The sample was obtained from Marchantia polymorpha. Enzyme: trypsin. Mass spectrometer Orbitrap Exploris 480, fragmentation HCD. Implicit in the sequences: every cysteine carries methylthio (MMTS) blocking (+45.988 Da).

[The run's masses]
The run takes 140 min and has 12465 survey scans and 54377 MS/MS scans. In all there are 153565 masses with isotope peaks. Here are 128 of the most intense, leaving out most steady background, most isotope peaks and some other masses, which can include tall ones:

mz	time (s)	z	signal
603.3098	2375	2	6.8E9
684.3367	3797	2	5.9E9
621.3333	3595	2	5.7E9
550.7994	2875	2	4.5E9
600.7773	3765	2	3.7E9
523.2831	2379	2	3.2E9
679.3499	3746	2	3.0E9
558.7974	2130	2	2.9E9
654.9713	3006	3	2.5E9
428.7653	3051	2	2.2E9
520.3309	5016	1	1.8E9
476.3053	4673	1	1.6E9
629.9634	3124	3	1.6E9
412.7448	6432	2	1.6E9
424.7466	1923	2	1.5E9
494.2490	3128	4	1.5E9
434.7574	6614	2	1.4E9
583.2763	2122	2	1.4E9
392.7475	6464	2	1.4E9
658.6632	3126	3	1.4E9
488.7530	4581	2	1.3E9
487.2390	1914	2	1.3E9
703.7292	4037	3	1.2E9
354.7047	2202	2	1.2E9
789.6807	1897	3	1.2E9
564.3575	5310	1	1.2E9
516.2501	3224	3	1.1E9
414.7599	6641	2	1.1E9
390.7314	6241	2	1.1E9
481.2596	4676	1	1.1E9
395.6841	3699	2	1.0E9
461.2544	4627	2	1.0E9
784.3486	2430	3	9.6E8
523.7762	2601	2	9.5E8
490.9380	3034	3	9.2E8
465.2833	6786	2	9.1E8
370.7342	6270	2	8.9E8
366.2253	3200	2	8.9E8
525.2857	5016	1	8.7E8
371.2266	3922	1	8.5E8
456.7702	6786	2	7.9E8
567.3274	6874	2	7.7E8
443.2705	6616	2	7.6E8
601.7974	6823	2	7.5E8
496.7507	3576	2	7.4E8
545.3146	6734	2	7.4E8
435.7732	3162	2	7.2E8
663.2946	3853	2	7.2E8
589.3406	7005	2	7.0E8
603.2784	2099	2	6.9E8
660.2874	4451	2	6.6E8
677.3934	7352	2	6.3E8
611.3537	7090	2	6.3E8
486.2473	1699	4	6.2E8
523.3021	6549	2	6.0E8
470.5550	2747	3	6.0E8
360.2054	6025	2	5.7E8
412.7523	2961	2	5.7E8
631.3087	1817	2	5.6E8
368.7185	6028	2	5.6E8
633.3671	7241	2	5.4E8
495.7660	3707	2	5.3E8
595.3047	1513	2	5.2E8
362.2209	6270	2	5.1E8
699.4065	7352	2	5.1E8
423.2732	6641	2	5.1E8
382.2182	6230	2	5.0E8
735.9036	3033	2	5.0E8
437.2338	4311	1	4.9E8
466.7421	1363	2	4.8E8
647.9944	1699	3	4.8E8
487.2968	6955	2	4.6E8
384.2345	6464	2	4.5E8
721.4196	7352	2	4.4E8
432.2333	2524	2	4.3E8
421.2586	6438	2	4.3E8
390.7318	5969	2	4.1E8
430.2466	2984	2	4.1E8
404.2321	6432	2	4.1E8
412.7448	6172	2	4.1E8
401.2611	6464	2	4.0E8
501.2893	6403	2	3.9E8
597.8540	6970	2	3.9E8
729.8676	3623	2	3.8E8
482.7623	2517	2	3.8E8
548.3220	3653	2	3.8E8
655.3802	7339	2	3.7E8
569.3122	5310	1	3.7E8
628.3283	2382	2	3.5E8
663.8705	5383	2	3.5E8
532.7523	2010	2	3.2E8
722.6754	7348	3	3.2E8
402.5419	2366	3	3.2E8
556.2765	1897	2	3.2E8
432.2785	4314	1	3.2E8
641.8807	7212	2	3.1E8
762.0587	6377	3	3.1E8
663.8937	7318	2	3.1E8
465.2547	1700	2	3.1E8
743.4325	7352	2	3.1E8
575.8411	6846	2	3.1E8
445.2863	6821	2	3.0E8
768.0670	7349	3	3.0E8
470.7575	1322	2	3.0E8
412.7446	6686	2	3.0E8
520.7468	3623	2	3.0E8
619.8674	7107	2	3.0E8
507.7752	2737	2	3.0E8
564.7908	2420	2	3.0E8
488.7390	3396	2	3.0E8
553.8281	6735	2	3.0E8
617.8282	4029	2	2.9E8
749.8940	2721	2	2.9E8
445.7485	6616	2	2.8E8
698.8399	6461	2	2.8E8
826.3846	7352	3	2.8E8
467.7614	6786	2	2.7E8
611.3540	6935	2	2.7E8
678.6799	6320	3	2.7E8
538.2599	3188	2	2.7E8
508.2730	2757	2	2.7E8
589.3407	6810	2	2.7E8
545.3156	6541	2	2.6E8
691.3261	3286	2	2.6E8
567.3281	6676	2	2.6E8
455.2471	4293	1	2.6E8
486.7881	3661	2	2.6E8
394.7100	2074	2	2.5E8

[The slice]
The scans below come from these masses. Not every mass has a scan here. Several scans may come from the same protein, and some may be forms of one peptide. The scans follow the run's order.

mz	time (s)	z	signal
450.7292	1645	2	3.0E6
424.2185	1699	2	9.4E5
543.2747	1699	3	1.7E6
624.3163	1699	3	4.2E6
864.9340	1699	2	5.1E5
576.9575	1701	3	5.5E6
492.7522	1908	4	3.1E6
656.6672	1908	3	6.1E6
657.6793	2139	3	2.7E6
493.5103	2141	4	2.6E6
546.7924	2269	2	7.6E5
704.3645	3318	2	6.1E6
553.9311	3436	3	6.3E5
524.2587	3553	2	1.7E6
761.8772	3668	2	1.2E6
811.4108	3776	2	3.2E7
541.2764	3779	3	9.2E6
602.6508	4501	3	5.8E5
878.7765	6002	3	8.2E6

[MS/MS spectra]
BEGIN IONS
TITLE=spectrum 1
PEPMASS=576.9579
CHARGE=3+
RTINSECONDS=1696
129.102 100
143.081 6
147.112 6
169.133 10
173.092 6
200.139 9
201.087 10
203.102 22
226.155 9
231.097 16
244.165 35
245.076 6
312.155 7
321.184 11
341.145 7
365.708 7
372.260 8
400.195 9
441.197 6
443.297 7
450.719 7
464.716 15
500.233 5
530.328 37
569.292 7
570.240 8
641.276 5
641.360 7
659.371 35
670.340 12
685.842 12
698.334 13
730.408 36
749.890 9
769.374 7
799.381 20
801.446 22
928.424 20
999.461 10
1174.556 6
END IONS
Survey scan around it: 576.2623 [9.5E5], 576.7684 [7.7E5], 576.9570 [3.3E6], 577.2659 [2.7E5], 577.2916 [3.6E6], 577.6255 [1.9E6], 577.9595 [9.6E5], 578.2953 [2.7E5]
Assignment: TEKPVDEEAAESAKPK
Probability: 0.99
Protein: Eukaryotic translation initiation factor 5B (AXG93_4242s1090, A0A176VVP8)
Matched peaks: y(1)-H2O 129.102, int AA 143.081, y(1) 147.112, int EA-CO 173.092, int AK 200.139, int EA 201.087, a(2) 203.102, y(2)-H2O 226.155, b(2) 231.097, y(2) 244.165, int DE 245.076, int PVD 312.155, y(6)-H2O^2 321.184, y(7)^2 365.708, y(3) 372.260, b(7)^2 400.195, int PVDE 441.197, y(4) 443.297, b(8)^2 464.716, b(9)^2 500.233, y(5) 530.328, int PVDEE 570.240, int PVDEEA 641.276, y(6)-H2O 641.360, y(6) 659.371, b(6) 670.340, y(13)^2 685.842, y(7) 730.408, y(14)^2 749.890, b(7) 799.381, y(8) 801.446, b(8) 928.424, b(9) 999.461, y(11) 1174.556

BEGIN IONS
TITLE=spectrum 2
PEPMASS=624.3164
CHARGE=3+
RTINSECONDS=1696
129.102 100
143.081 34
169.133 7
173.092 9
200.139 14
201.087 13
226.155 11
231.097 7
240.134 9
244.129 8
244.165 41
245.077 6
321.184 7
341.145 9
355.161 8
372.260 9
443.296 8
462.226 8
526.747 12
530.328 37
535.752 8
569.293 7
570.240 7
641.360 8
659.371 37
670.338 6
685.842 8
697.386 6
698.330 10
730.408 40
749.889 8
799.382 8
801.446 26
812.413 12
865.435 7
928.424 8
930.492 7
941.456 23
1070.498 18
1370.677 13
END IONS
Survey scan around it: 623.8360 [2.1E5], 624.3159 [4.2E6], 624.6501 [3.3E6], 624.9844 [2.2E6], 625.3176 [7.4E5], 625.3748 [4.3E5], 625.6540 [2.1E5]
Against scan 1, the neutral mass is about 142.08 Da heavier. Recurring here: scan 1's y(3), y(4), y(5), y(6), y(7), y(8), y(13)^2 and y(14)^2. Shifted by that mass, divided by the ion's charge: that scan's b(6) to 812.413 (b(8) here), b(7) to 941.456 (b(9) here), b(8) to 1070.498 (b(10) here), b(8)^2 to 535.752 (b(10)^2 here).
Assignment: AATEKPVDEEAAESAKPK
Probability: 0.99
Protein: Eukaryotic translation initiation factor 5B (AXG93_4242s1090, A0A176VVP8)
Matched peaks: y(1)-H2O 129.102, b(2) 143.081, int AT 173.092, int AK 200.139, int EA 201.087, y(2)-H2O 226.155, int TE 231.097, b(3) 244.129, y(2) 244.165, int DE 245.077, y(6)-H2O^2 321.184, b(4)-H2O 355.161, y(3) 372.260, y(4) 443.296, b(9)-H2O^2 462.226, b(10)-H2O^2 526.747, y(5) 530.328, b(10)^2 535.752, int PVDEE 570.240, y(6)-H2O 641.360, y(6) 659.371, y(13)^2 685.842, b(7) 697.386, y(7) 730.408, y(14)^2 749.889, y(8) 801.446, b(8) 812.413, y(9) 930.492, b(9) 941.456, b(10) 1070.498, y(13) 1370.677

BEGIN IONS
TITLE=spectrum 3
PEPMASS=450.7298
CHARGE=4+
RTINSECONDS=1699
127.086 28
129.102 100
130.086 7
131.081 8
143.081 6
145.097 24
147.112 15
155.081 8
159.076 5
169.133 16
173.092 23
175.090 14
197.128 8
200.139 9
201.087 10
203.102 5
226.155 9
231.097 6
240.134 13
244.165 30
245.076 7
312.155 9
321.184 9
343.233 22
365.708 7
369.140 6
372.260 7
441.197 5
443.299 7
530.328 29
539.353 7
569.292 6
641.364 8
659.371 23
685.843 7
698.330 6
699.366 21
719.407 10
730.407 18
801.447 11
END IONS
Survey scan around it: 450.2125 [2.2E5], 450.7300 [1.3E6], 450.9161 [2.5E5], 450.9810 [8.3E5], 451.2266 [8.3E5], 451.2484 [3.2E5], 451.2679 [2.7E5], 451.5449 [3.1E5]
Relative to scan 2, the neutral mass is about 71.04 Da lighter. The peaks in common include that scan's y(2), y(3), y(4), y(5), y(6), y(7), y(8) and y(13)^2. Shifted by that mass: scan 2's b(3) to 173.092 (b(2) here).
Assignment: ATEKPVDEEAAESAKPK
Probability: 0.99
Protein: Eukaryotic translation initiation factor 5B (AXG93_4242s1090, A0A176VVP8)
Matched peaks: y(1)-H2O 129.102, y(1)-NH3 130.086, int SA-CO 131.081, int AA 143.081, a(2) 145.097, y(1) 147.112, b(2)-H2O 155.081, int SA 159.076, int PV-CO 169.133, b(2) 173.092, int PV 197.128, int AK 200.139, int EA 201.087, int TE-CO 203.102, y(2)-H2O 226.155, int TE 231.097, y(2) 244.165, int DE 245.076, int PVD 312.155, y(6)-H2O^2 321.184, y(7)^2 365.708, y(3) 372.260, int PVDE 441.197, y(4) 443.299, y(5) 530.328, y(6)-H2O 641.364, y(6) 659.371, y(13)^2 685.843, y(7) 730.407, y(8) 801.447

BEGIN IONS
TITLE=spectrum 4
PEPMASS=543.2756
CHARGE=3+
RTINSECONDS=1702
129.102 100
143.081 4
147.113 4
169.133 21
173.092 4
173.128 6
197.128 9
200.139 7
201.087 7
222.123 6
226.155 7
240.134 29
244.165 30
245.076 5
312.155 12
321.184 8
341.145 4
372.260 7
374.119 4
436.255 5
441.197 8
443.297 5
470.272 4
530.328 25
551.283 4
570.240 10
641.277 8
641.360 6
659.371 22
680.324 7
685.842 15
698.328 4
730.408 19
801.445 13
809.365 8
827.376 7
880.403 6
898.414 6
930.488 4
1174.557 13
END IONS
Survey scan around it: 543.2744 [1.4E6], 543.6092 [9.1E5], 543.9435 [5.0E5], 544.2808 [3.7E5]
Relative to scan 1, the neutral mass is about 101.05 Da lighter. Shared peaks include scan 1's y(3), y(4), y(5), y(6), y(7), y(8), y(11) and y(13)^2. Moved by the same mass: that scan's b(7) to 698.328 (b(6) here), b(8) to 827.376 (b(7) here), b(9) to 898.414 (b(8) here).
Assignment: EKPVDEEAAESAKPK
Probability: 0.99
Protein: Eukaryotic translation initiation factor 5B (AXG93_4242s1090, A0A176VVP8)
Matched peaks: y(1)-H2O 129.102, int AA 143.081, y(1) 147.113, int PV-CO 169.133, int EA-CO 173.092, int PV 197.128, int AK 200.139, int EA 201.087, y(2)-H2O 226.155, b(2)-H2O 240.134, y(2) 244.165, int DE 245.076, int PVD 312.155, y(6)-H2O^2 321.184, y(3) 372.260, int DEE 374.119, b(4)-H2O 436.255, b(8)-NH3^2 441.197, y(4) 443.297, y(5) 530.328, b(5)-H2O 551.283, int PVDEE 570.240, int PVDEEA 641.277, y(6)-H2O 641.360, y(6) 659.371, b(6)-H2O 680.324, y(13)^2 685.842, b(6) 698.328, y(7) 730.408, y(8) 801.445, b(7)-H2O 809.365, b(7) 827.376, b(8)-H2O 880.403, b(8) 898.414, y(9) 930.488, y(11) 1174.557

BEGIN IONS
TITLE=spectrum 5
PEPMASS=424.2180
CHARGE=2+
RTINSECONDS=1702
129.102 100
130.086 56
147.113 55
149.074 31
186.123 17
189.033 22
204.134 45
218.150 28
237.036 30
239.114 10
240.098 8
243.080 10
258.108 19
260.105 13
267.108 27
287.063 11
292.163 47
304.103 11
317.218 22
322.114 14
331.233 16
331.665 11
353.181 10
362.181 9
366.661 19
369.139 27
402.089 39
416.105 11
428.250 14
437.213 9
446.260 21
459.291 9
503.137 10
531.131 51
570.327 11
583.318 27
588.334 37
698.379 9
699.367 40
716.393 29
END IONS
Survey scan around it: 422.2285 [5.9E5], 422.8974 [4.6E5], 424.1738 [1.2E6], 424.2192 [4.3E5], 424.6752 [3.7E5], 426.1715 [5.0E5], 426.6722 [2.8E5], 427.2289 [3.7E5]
Assignment: MQEQLAK
Probability: 0.99
Protein: Eukaryotic translation initiation factor 5B (AXG93_4242s1090, A0A176VVP8)
Matched peaks: y(1)-H2O 129.102, y(1)-NH3 130.086, y(1) 147.113, y(2) 218.150, b(2)-NH3 243.080, b(2) 260.105, y(3) 331.233, y(4) 459.291, y(5)-H2O 570.327, y(5) 588.334, y(6)-H2O 698.379, y(6)-NH3 699.367, y(6) 716.393

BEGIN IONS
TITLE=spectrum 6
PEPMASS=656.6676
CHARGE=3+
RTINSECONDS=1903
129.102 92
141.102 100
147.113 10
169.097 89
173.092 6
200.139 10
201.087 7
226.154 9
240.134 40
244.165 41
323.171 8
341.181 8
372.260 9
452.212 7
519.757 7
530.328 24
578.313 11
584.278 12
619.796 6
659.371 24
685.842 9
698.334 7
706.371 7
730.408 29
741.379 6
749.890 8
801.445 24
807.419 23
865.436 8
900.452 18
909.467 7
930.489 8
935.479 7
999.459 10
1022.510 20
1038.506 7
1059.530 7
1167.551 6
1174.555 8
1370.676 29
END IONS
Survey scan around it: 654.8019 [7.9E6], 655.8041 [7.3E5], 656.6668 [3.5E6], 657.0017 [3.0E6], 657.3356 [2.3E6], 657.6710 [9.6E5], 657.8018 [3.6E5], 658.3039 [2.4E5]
Compared with scan 2, the neutral mass is about 97.05 Da heavier. The peaks in common include that scan's y(5), y(6), y(7), y(8), y(9), y(13), y(13)^2 and y(14)^2. Moved by the same mass: scan 2's b(2) to 240.134 (b(3) here), b(3) to 341.181 (b(4) here), b(8) to 909.467 (b(9) here), b(9) to 1038.506 (b(10) here), b(10) to 1167.551 (b(11) here).
Assignment: [Delta:H(2)C(2)]-AAATEKPVDEEAAESAKPK
Probability: 0.90
Protein: Eukaryotic translation initiation factor 5B (AXG93_4242s1090, A0A176VVP8)
Matched peaks: y(1)-H2O 129.102, a(2) 141.102, y(1) 147.113, b(2) 169.097, int AT 173.092, int AK 200.139, int EA 201.087, y(2)-H2O 226.154, b(3) 240.134, y(2) 244.165, b(4)-H2O 323.171, b(4) 341.181, y(3) 372.260, b(5)-H2O 452.212, b(10)^2 519.757, y(5) 530.328, b(11)^2 584.278, b(12)^2 619.796, y(6) 659.371, y(13)^2 685.842, y(7) 730.408, y(14)-NH3^2 741.379, y(14)^2 749.890, y(8) 801.445, y(17)^2 900.452, b(9) 909.467, y(9) 930.489, b(10) 1038.506, y(10) 1059.530, b(11) 1167.551, y(11) 1174.555, y(13) 1370.676

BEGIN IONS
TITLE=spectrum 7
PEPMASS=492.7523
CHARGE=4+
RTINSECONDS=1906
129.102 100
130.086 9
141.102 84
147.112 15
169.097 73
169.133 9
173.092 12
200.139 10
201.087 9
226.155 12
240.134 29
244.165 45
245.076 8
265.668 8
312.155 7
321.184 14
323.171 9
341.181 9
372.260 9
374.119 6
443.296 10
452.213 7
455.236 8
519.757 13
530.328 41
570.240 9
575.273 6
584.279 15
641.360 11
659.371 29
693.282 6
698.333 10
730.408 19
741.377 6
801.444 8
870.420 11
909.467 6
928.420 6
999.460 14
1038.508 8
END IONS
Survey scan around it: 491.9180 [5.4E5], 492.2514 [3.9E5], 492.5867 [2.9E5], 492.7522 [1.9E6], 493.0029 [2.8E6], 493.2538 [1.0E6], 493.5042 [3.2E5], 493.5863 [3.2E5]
Same neutral mass as scan 6, at another charge and at about the same time. Recurring here: that scan's b(11)^2, y(1), y(2), y(3), y(5), y(6), y(7) and y(8).
Assignment: [Delta:H(2)C(2)]-AAATEKPVDEEAAESAKPK
Probability: 0.85
Protein: Eukaryotic translation initiation factor 5B (AXG93_4242s1090, A0A176VVP8)
Matched peaks: y(1)-H2O 129.102, y(1)-NH3 130.086, a(2) 141.102, y(1) 147.112, b(2) 169.097, int AT 173.092, int AK 200.139, int EA 201.087, y(2)-H2O 226.155, b(3) 240.134, y(2) 244.165, int DE 245.076, y(5)^2 265.668, int PVD 312.155, y(6)-H2O^2 321.184, b(4)-H2O 323.171, b(4) 341.181, y(3) 372.260, int DEE 374.119, y(4) 443.296, b(5)-H2O 452.213, b(9)^2 455.236, b(10)^2 519.757, y(5) 530.328, int PVDEE 570.240, b(11)-H2O^2 575.273, b(11)^2 584.279, y(6)-H2O 641.360, y(6) 659.371, y(7) 730.408, y(14)-NH3^2 741.377, y(8) 801.444, b(9) 909.467, b(10) 1038.508

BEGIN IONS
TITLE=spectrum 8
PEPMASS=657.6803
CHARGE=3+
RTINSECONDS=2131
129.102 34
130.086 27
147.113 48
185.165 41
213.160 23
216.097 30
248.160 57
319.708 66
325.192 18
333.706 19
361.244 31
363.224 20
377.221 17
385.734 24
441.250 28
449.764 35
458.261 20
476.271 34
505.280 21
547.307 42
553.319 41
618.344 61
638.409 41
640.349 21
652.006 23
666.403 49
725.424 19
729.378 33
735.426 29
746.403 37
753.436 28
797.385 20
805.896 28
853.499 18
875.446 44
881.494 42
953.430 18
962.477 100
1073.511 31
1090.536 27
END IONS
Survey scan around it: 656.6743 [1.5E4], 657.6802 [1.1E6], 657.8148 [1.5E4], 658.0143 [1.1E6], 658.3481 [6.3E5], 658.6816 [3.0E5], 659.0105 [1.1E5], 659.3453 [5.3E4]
Assignment: KRGPNISQQSEQAADLTK
Probability: 0.99
Protein: Eukaryotic translation initiation factor 5B (AXG93_4242s1090, A0A176VVP8)
Matched peaks: y(1)-H2O 129.102, y(1)-NH3 130.086, y(1) 147.113, int SQ 216.097, y(2) 248.160, b(6)^2 333.706, y(3) 361.244, b(7)^2 377.221, b(8)^2 441.250, y(4)-H2O 458.261, y(4) 476.271, b(9)^2 505.280, y(5) 547.307, b(5) 553.319, y(6) 618.344, a(6) 638.409, precursor-NH3^3 652.006, b(6) 666.403, y(7)-NH3 729.378, b(7)-H2O 735.426, y(7) 746.403, b(7) 753.436, b(15)-NH3^2 797.385, b(15)^2 805.896, a(8) 853.499, y(8) 875.446, b(8) 881.494, y(9) 962.477, y(10)-NH3 1073.511, y(10) 1090.536

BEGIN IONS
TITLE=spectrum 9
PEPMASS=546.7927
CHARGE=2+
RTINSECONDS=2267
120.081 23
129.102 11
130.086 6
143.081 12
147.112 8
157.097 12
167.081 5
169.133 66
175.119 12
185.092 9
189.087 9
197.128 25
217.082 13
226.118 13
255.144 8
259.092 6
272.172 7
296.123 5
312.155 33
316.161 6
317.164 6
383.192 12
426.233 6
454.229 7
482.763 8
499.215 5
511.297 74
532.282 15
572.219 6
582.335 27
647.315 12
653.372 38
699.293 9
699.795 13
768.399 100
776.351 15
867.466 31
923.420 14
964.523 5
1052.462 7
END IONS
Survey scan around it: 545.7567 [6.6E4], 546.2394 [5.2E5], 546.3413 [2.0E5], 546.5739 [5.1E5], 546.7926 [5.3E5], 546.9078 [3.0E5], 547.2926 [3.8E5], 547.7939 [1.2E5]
Assignment: GAPVDAAPAAPR
Probability: 0.99
Protein: Eukaryotic translation initiation factor 5B (AXG93_4242s1090, A0A176VVP8)
Matched peaks: int AA 143.081, int PV-CO 169.133, y(1) 175.119, int PV 197.128, b(3) 226.118, y(2)-NH3 255.144, y(2) 272.172, int PVD 312.155, int APVD 383.192, int PVDAA 454.229, y(10)^2 482.763, y(5) 511.297, y(6) 582.335, y(7) 653.372, y(8) 768.399, y(9) 867.466, y(10) 964.523

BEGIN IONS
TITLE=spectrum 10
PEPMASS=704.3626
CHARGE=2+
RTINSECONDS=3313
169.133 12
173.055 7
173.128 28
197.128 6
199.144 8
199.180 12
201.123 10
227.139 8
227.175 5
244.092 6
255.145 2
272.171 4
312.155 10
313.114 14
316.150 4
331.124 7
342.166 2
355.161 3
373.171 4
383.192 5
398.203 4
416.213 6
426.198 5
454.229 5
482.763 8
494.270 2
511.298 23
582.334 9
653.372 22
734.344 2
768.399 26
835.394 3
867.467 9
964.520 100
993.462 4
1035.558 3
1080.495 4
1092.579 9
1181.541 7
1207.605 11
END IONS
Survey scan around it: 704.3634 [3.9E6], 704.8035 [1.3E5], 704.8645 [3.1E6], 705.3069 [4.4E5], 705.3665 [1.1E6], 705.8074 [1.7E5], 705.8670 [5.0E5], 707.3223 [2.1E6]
Compared with scan 9, the neutral mass is about 315.14 Da heavier. Recurring here: scan 9's y(2), y(5), y(6), y(7), y(8), y(9), y(10) and y(10)^2.
Assignment: SIDGAPVDAAPAAPR
Probability: 0.99
Protein: Eukaryotic translation initiation factor 5B (AXG93_4242s1090, A0A176VVP8)
Matched peaks: int PV-CO 169.133, int DG 173.055, a(2) 173.128, int PV 197.128, b(2) 201.123, int DGA 244.092, y(2)-NH3 255.145, y(2) 272.171, int PVD 312.155, b(3) 316.150, b(4)-H2O 355.161, b(4) 373.171, int APVD 383.192, b(5)-H2O 426.198, int PVDAA 454.229, y(10)^2 482.763, y(5)-NH3 494.270, y(5) 511.298, y(6) 582.334, y(7) 653.372, y(8) 768.399, y(9) 867.467, y(10) 964.520, y(11) 1035.558, y(12) 1092.579, y(13) 1207.605

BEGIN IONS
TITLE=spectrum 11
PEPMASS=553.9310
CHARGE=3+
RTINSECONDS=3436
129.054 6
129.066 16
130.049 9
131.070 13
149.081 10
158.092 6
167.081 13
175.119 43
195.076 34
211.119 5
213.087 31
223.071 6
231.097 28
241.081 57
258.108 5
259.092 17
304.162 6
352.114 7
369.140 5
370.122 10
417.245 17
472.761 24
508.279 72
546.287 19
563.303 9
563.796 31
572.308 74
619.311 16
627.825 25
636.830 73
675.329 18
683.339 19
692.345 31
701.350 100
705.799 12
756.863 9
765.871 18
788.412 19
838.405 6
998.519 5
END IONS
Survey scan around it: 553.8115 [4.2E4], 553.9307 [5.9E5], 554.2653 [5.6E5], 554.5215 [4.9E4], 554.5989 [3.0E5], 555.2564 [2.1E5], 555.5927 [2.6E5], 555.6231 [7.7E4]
Assignment: EEEEQARLEELER
Probability: 0.99
Protein: Eukaryotic translation initiation factor 5B (AXG93_4242s1090, A0A176VVP8)
Matched peaks: y(1)-NH3 158.092, y(1) 175.119, a(2) 231.097, b(2)-H2O 241.081, int EQ 258.108, b(2) 259.092, y(2) 304.162, b(3)-H2O 370.122, y(3) 417.245, y(7)^2 472.761, y(8)^2 508.279, y(4) 546.287, y(9)-H2O^2 563.303, y(9)-NH3^2 563.796, y(9)^2 572.308, y(10)-H2O^2 627.825, y(10)^2 636.830, y(5) 675.329, y(11)-H2O^2 692.345, y(11)^2 701.350, y(12)-H2O^2 756.863, y(12)^2 765.871, y(6) 788.412, y(8)-NH3 998.519

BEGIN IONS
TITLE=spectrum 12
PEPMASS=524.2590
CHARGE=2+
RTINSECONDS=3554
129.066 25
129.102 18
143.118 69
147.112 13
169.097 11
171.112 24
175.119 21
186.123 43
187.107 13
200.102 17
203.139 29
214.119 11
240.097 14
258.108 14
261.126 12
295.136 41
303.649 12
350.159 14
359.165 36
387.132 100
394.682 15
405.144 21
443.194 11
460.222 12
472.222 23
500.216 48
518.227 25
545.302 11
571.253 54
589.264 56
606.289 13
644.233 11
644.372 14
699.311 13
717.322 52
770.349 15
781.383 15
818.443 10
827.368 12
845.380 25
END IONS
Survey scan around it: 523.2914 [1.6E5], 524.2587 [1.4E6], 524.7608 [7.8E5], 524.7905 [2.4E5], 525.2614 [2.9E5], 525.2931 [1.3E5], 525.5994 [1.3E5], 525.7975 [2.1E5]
Assignment: EQM[Oxidation]LAQAGIA
Probability: 0.99
Protein: Eukaryotic translation initiation factor 5B (AXG93_4242s1090, A0A176VVP8)
Matched peaks: int AG 129.066, int GI-CO 143.118, int GI 171.112, int AQ 200.102, y(2) 203.139, b(2)-H2O 240.097, b(2) 258.108, int M[Oxidation]L 261.126, b(3)-H2O 387.132, b(3) 405.144, int QM[Oxidation]LA 460.222, b(4)-H2O 500.216, b(4) 518.227, b(5)-H2O 571.253, b(5) 589.264, b(6)-H2O 699.311, b(6) 717.322, b(7)-H2O 770.349, b(8)-CH4SO 781.383, b(8)-H2O 827.368, b(8) 845.380

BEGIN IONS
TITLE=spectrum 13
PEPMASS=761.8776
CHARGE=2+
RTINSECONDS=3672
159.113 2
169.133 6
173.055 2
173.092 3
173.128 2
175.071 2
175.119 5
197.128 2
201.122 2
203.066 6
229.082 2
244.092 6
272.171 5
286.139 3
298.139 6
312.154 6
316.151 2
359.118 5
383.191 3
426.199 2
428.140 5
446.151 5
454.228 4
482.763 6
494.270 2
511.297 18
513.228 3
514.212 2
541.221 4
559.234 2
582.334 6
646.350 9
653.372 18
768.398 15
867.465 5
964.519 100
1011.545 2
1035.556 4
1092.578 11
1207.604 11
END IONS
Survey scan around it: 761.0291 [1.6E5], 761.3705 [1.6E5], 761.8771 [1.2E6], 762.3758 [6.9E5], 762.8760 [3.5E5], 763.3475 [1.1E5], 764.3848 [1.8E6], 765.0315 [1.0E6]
Relative to scan 10, this peptide measures about 115.03 Da heavier. Shared peaks include scan 10's y(7), y(8), y(9), y(10), y(10)^2, y(11), y(12) and y(13). Moved by the same mass: scan 10's b(2) to 316.151 (b(3) here).
Assignment: DSIDGAPVDAAPAAPR
Probability: 0.99
Protein: Eukaryotic translation initiation factor 5B (AXG93_4242s1090, A0A176VVP8)
Matched peaks: int PV-CO 169.133, int DG 173.055, int SI-CO 173.128, a(2) 175.071, y(1) 175.119, int PV 197.128, int SI 201.122, b(2) 203.066, int DGA 244.092, y(2) 272.171, int IDG 286.139, b(3)-H2O 298.139, int PVD 312.154, b(3) 316.151, int APVD 383.191, int PVDAA 454.228, y(10)^2 482.763, y(5)-NH3 494.270, y(5) 511.297, b(6)-H2O 541.221, b(6) 559.234, y(6) 582.334, y(7) 653.372, y(8) 768.398, y(9) 867.465, y(10) 964.519, y(11) 1035.556, y(12) 1092.578, y(13) 1207.604

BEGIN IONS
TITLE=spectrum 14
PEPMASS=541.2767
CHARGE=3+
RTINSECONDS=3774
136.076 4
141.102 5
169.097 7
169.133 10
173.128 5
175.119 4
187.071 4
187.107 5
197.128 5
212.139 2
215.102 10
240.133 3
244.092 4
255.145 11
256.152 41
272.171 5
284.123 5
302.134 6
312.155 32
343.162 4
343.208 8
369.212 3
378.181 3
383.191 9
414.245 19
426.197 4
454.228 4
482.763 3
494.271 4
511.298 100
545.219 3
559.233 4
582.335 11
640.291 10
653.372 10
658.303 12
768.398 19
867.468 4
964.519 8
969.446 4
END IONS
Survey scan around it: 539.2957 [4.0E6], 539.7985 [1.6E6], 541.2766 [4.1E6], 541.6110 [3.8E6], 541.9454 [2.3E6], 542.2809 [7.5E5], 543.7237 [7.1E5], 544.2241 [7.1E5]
Against scan 13, the neutral mass is about 99.07 Da heavier. The peaks in common include scan 13's y(2), y(5), y(6), y(7), y(8), y(9), y(10) and y(10)^2. Shifted by that mass: scan 13's b(2) to 302.134 (b(3) here), b(6) to 658.303 (b(7) here).
Assignment: VDSIDGAPVDAAPAAPR
Probability: 0.99
Protein: Eukaryotic translation initiation factor 5B (AXG93_4242s1090, A0A176VVP8)
Matched peaks: int AP-CO 141.102, int AP 169.097, int PV-CO 169.133, y(1) 175.119, int DA 187.071, a(2) 187.107, int PV 197.128, b(2) 215.102, int AAP 240.133, int DGA 244.092, y(2)-NH3 255.145, y(5)^2 256.152, y(2) 272.171, b(3)-H2O 284.123, b(3) 302.134, int PVD 312.155, y(3) 343.208, int APVD 383.191, y(4) 414.245, int PVDAA 454.228, y(10)^2 482.763, y(5)-NH3 494.271, y(5) 511.298, y(6) 582.335, b(7)-H2O 640.291, y(7) 653.372, b(7) 658.303, y(8) 768.398, y(9) 867.468, y(10) 964.519, b(10) 969.446

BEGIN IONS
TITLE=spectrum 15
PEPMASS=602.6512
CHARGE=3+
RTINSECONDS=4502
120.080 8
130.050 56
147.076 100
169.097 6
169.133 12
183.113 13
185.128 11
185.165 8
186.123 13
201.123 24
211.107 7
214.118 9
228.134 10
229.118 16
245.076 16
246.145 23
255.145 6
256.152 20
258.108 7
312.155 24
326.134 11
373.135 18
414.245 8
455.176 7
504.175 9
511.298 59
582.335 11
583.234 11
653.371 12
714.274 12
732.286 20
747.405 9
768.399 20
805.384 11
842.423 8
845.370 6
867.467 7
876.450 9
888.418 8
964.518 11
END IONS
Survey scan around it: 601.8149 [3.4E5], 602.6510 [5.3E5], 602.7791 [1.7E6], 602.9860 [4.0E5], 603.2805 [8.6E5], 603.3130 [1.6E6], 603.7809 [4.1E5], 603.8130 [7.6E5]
Relative to scan 14, the neutral mass is about 184.12 Da heavier. The peaks in common include scan 14's y(4), y(5), y(5)^2, y(6), y(7), y(8), y(9) and y(10). Shifted by that mass: that scan's b(7) to 842.423 (b(9) here).
Assignment: IAVDSIDGAPVDAAPAAPR
Probability: 0.90
Protein: Eukaryotic translation initiation factor 5B (AXG93_4242s1090, A0A176VVP8)
Matched peaks: b(2) 185.128, y(2)-NH3 255.145, y(5)^2 256.152, int DAA 258.108, int PVD 312.155, y(4) 414.245, y(5) 511.298, y(6) 582.335, y(7) 653.371, y(8) 768.399, b(9) 842.423, y(9) 867.467, y(10) 964.518

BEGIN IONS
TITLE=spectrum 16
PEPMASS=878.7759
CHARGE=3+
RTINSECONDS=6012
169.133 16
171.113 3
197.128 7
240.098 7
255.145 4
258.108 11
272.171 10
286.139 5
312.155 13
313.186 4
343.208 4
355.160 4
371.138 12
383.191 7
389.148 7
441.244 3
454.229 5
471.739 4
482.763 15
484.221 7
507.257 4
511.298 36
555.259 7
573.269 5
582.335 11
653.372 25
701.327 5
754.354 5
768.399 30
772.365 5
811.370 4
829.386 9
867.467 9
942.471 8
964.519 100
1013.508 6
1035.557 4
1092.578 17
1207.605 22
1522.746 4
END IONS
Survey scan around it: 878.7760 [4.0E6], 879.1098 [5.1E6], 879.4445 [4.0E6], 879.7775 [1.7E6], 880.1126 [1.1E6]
Against scan 15, the neutral mass is about 828.37 Da heavier. The peaks in common include that scan's y(5), y(6), y(7), y(8), y(9) and y(10). Shifted by that mass: that scan's b(2) to 1013.508 (b(10) here).
Assignment: EQMLAQAGIAVDSIDGAPVDAAPAAPR
Probability: 0.99
Protein: Eukaryotic translation initiation factor 5B (AXG93_4242s1090, A0A176VVP8)
Matched peaks: int PV-CO 169.133, int GI 171.113, int PV 197.128, b(2)-H2O 240.098, y(2)-NH3 255.145, b(2) 258.108, y(2) 272.171, int AVD 286.139, int PVD 312.155, int LAQ 313.186, y(3) 343.208, int DAAP 355.160, b(3)-H2O 371.138, int APVD 383.191, b(3) 389.148, int PVDAA 454.229, y(10)^2 482.763, b(4)-H2O 484.221, y(5) 511.298, b(5)-H2O 555.259, b(5) 573.269, y(6) 582.335, y(7) 653.372, b(6) 701.327, b(7)-H2O 754.354, y(8) 768.399, b(7) 772.365, b(8)-H2O 811.370, b(8) 829.386, y(9) 867.467, b(9) 942.471, y(10) 964.519, b(10) 1013.508, y(11) 1035.557, y(12) 1092.578, y(13) 1207.605, y(16) 1522.746

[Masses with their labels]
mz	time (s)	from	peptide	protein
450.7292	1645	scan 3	ATEKPVDEEAAESAKPK	Eukaryotic translation initiation factor 5B (A0A176VVP8)
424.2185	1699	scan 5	MQEQLAK	Eukaryotic translation initiation factor 5B (A0A176VVP8)
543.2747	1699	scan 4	EKPVDEEAAESAKPK	Eukaryotic translation initiation factor 5B (A0A176VVP8)
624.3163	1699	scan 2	AATEKPVDEEAAESAKPK	Eukaryotic translation initiation factor 5B (A0A176VVP8)
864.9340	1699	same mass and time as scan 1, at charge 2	TEKPVDEEAAESAKPK	Eukaryotic translation initiation factor 5B (A0A176VVP8)
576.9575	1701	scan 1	TEKPVDEEAAESAKPK	Eukaryotic translation initiation factor 5B (A0A176VVP8)
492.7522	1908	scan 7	[Delta:H(2)C(2)]-AAATEKPVDEEAAESAKPK	Eukaryotic translation initiation factor 5B (A0A176VVP8)
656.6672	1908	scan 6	[Delta:H(2)C(2)]-AAATEKPVDEEAAESAKPK	Eukaryotic translation initiation factor 5B (A0A176VVP8)
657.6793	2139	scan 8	KRGPNISQQSEQAADLTK	Eukaryotic translation initiation factor 5B (A0A176VVP8)
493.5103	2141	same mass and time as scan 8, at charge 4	KRGPNISQQSEQAADLTK	Eukaryotic translation initiation factor 5B (A0A176VVP8)
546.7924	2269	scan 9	GAPVDAAPAAPR	Eukaryotic translation initiation factor 5B (A0A176VVP8)
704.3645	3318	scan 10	SIDGAPVDAAPAAPR	Eukaryotic translation initiation factor 5B (A0A176VVP8)
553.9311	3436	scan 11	EEEEQARLEELER	Eukaryotic translation initiation factor 5B (A0A176VVP8)
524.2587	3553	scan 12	EQM[Oxidation]LAQAGIA	Eukaryotic translation initiation factor 5B (A0A176VVP8)
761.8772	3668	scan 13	DSIDGAPVDAAPAAPR	Eukaryotic translation initiation factor 5B (A0A176VVP8)
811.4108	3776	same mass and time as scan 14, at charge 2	VDSIDGAPVDAAPAAPR	Eukaryotic translation initiation factor 5B (A0A176VVP8)
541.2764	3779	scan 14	VDSIDGAPVDAAPAAPR	Eukaryotic translation initiation factor 5B (A0A176VVP8)
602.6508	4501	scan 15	IAVDSIDGAPVDAAPAAPR	Eukaryotic translation initiation factor 5B (A0A176VVP8)
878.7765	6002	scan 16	EQMLAQAGIAVDSIDGAPVDAAPAAPR	Eukaryotic translation initiation factor 5B (A0A176VVP8)

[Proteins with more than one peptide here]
- Scans 1, 2, 3, 4, 5, 6, 7, 8, 9, 10, 11, 12, 13, 14, 15 and 16: 15 peptides of Eukaryotic translation initiation factor 5B (AXG93_4242s1090, A0A176VVP8). These scans cover residues 585-603, 622-628, 647-659, 702-728 and 738-755 of its 1601 residues.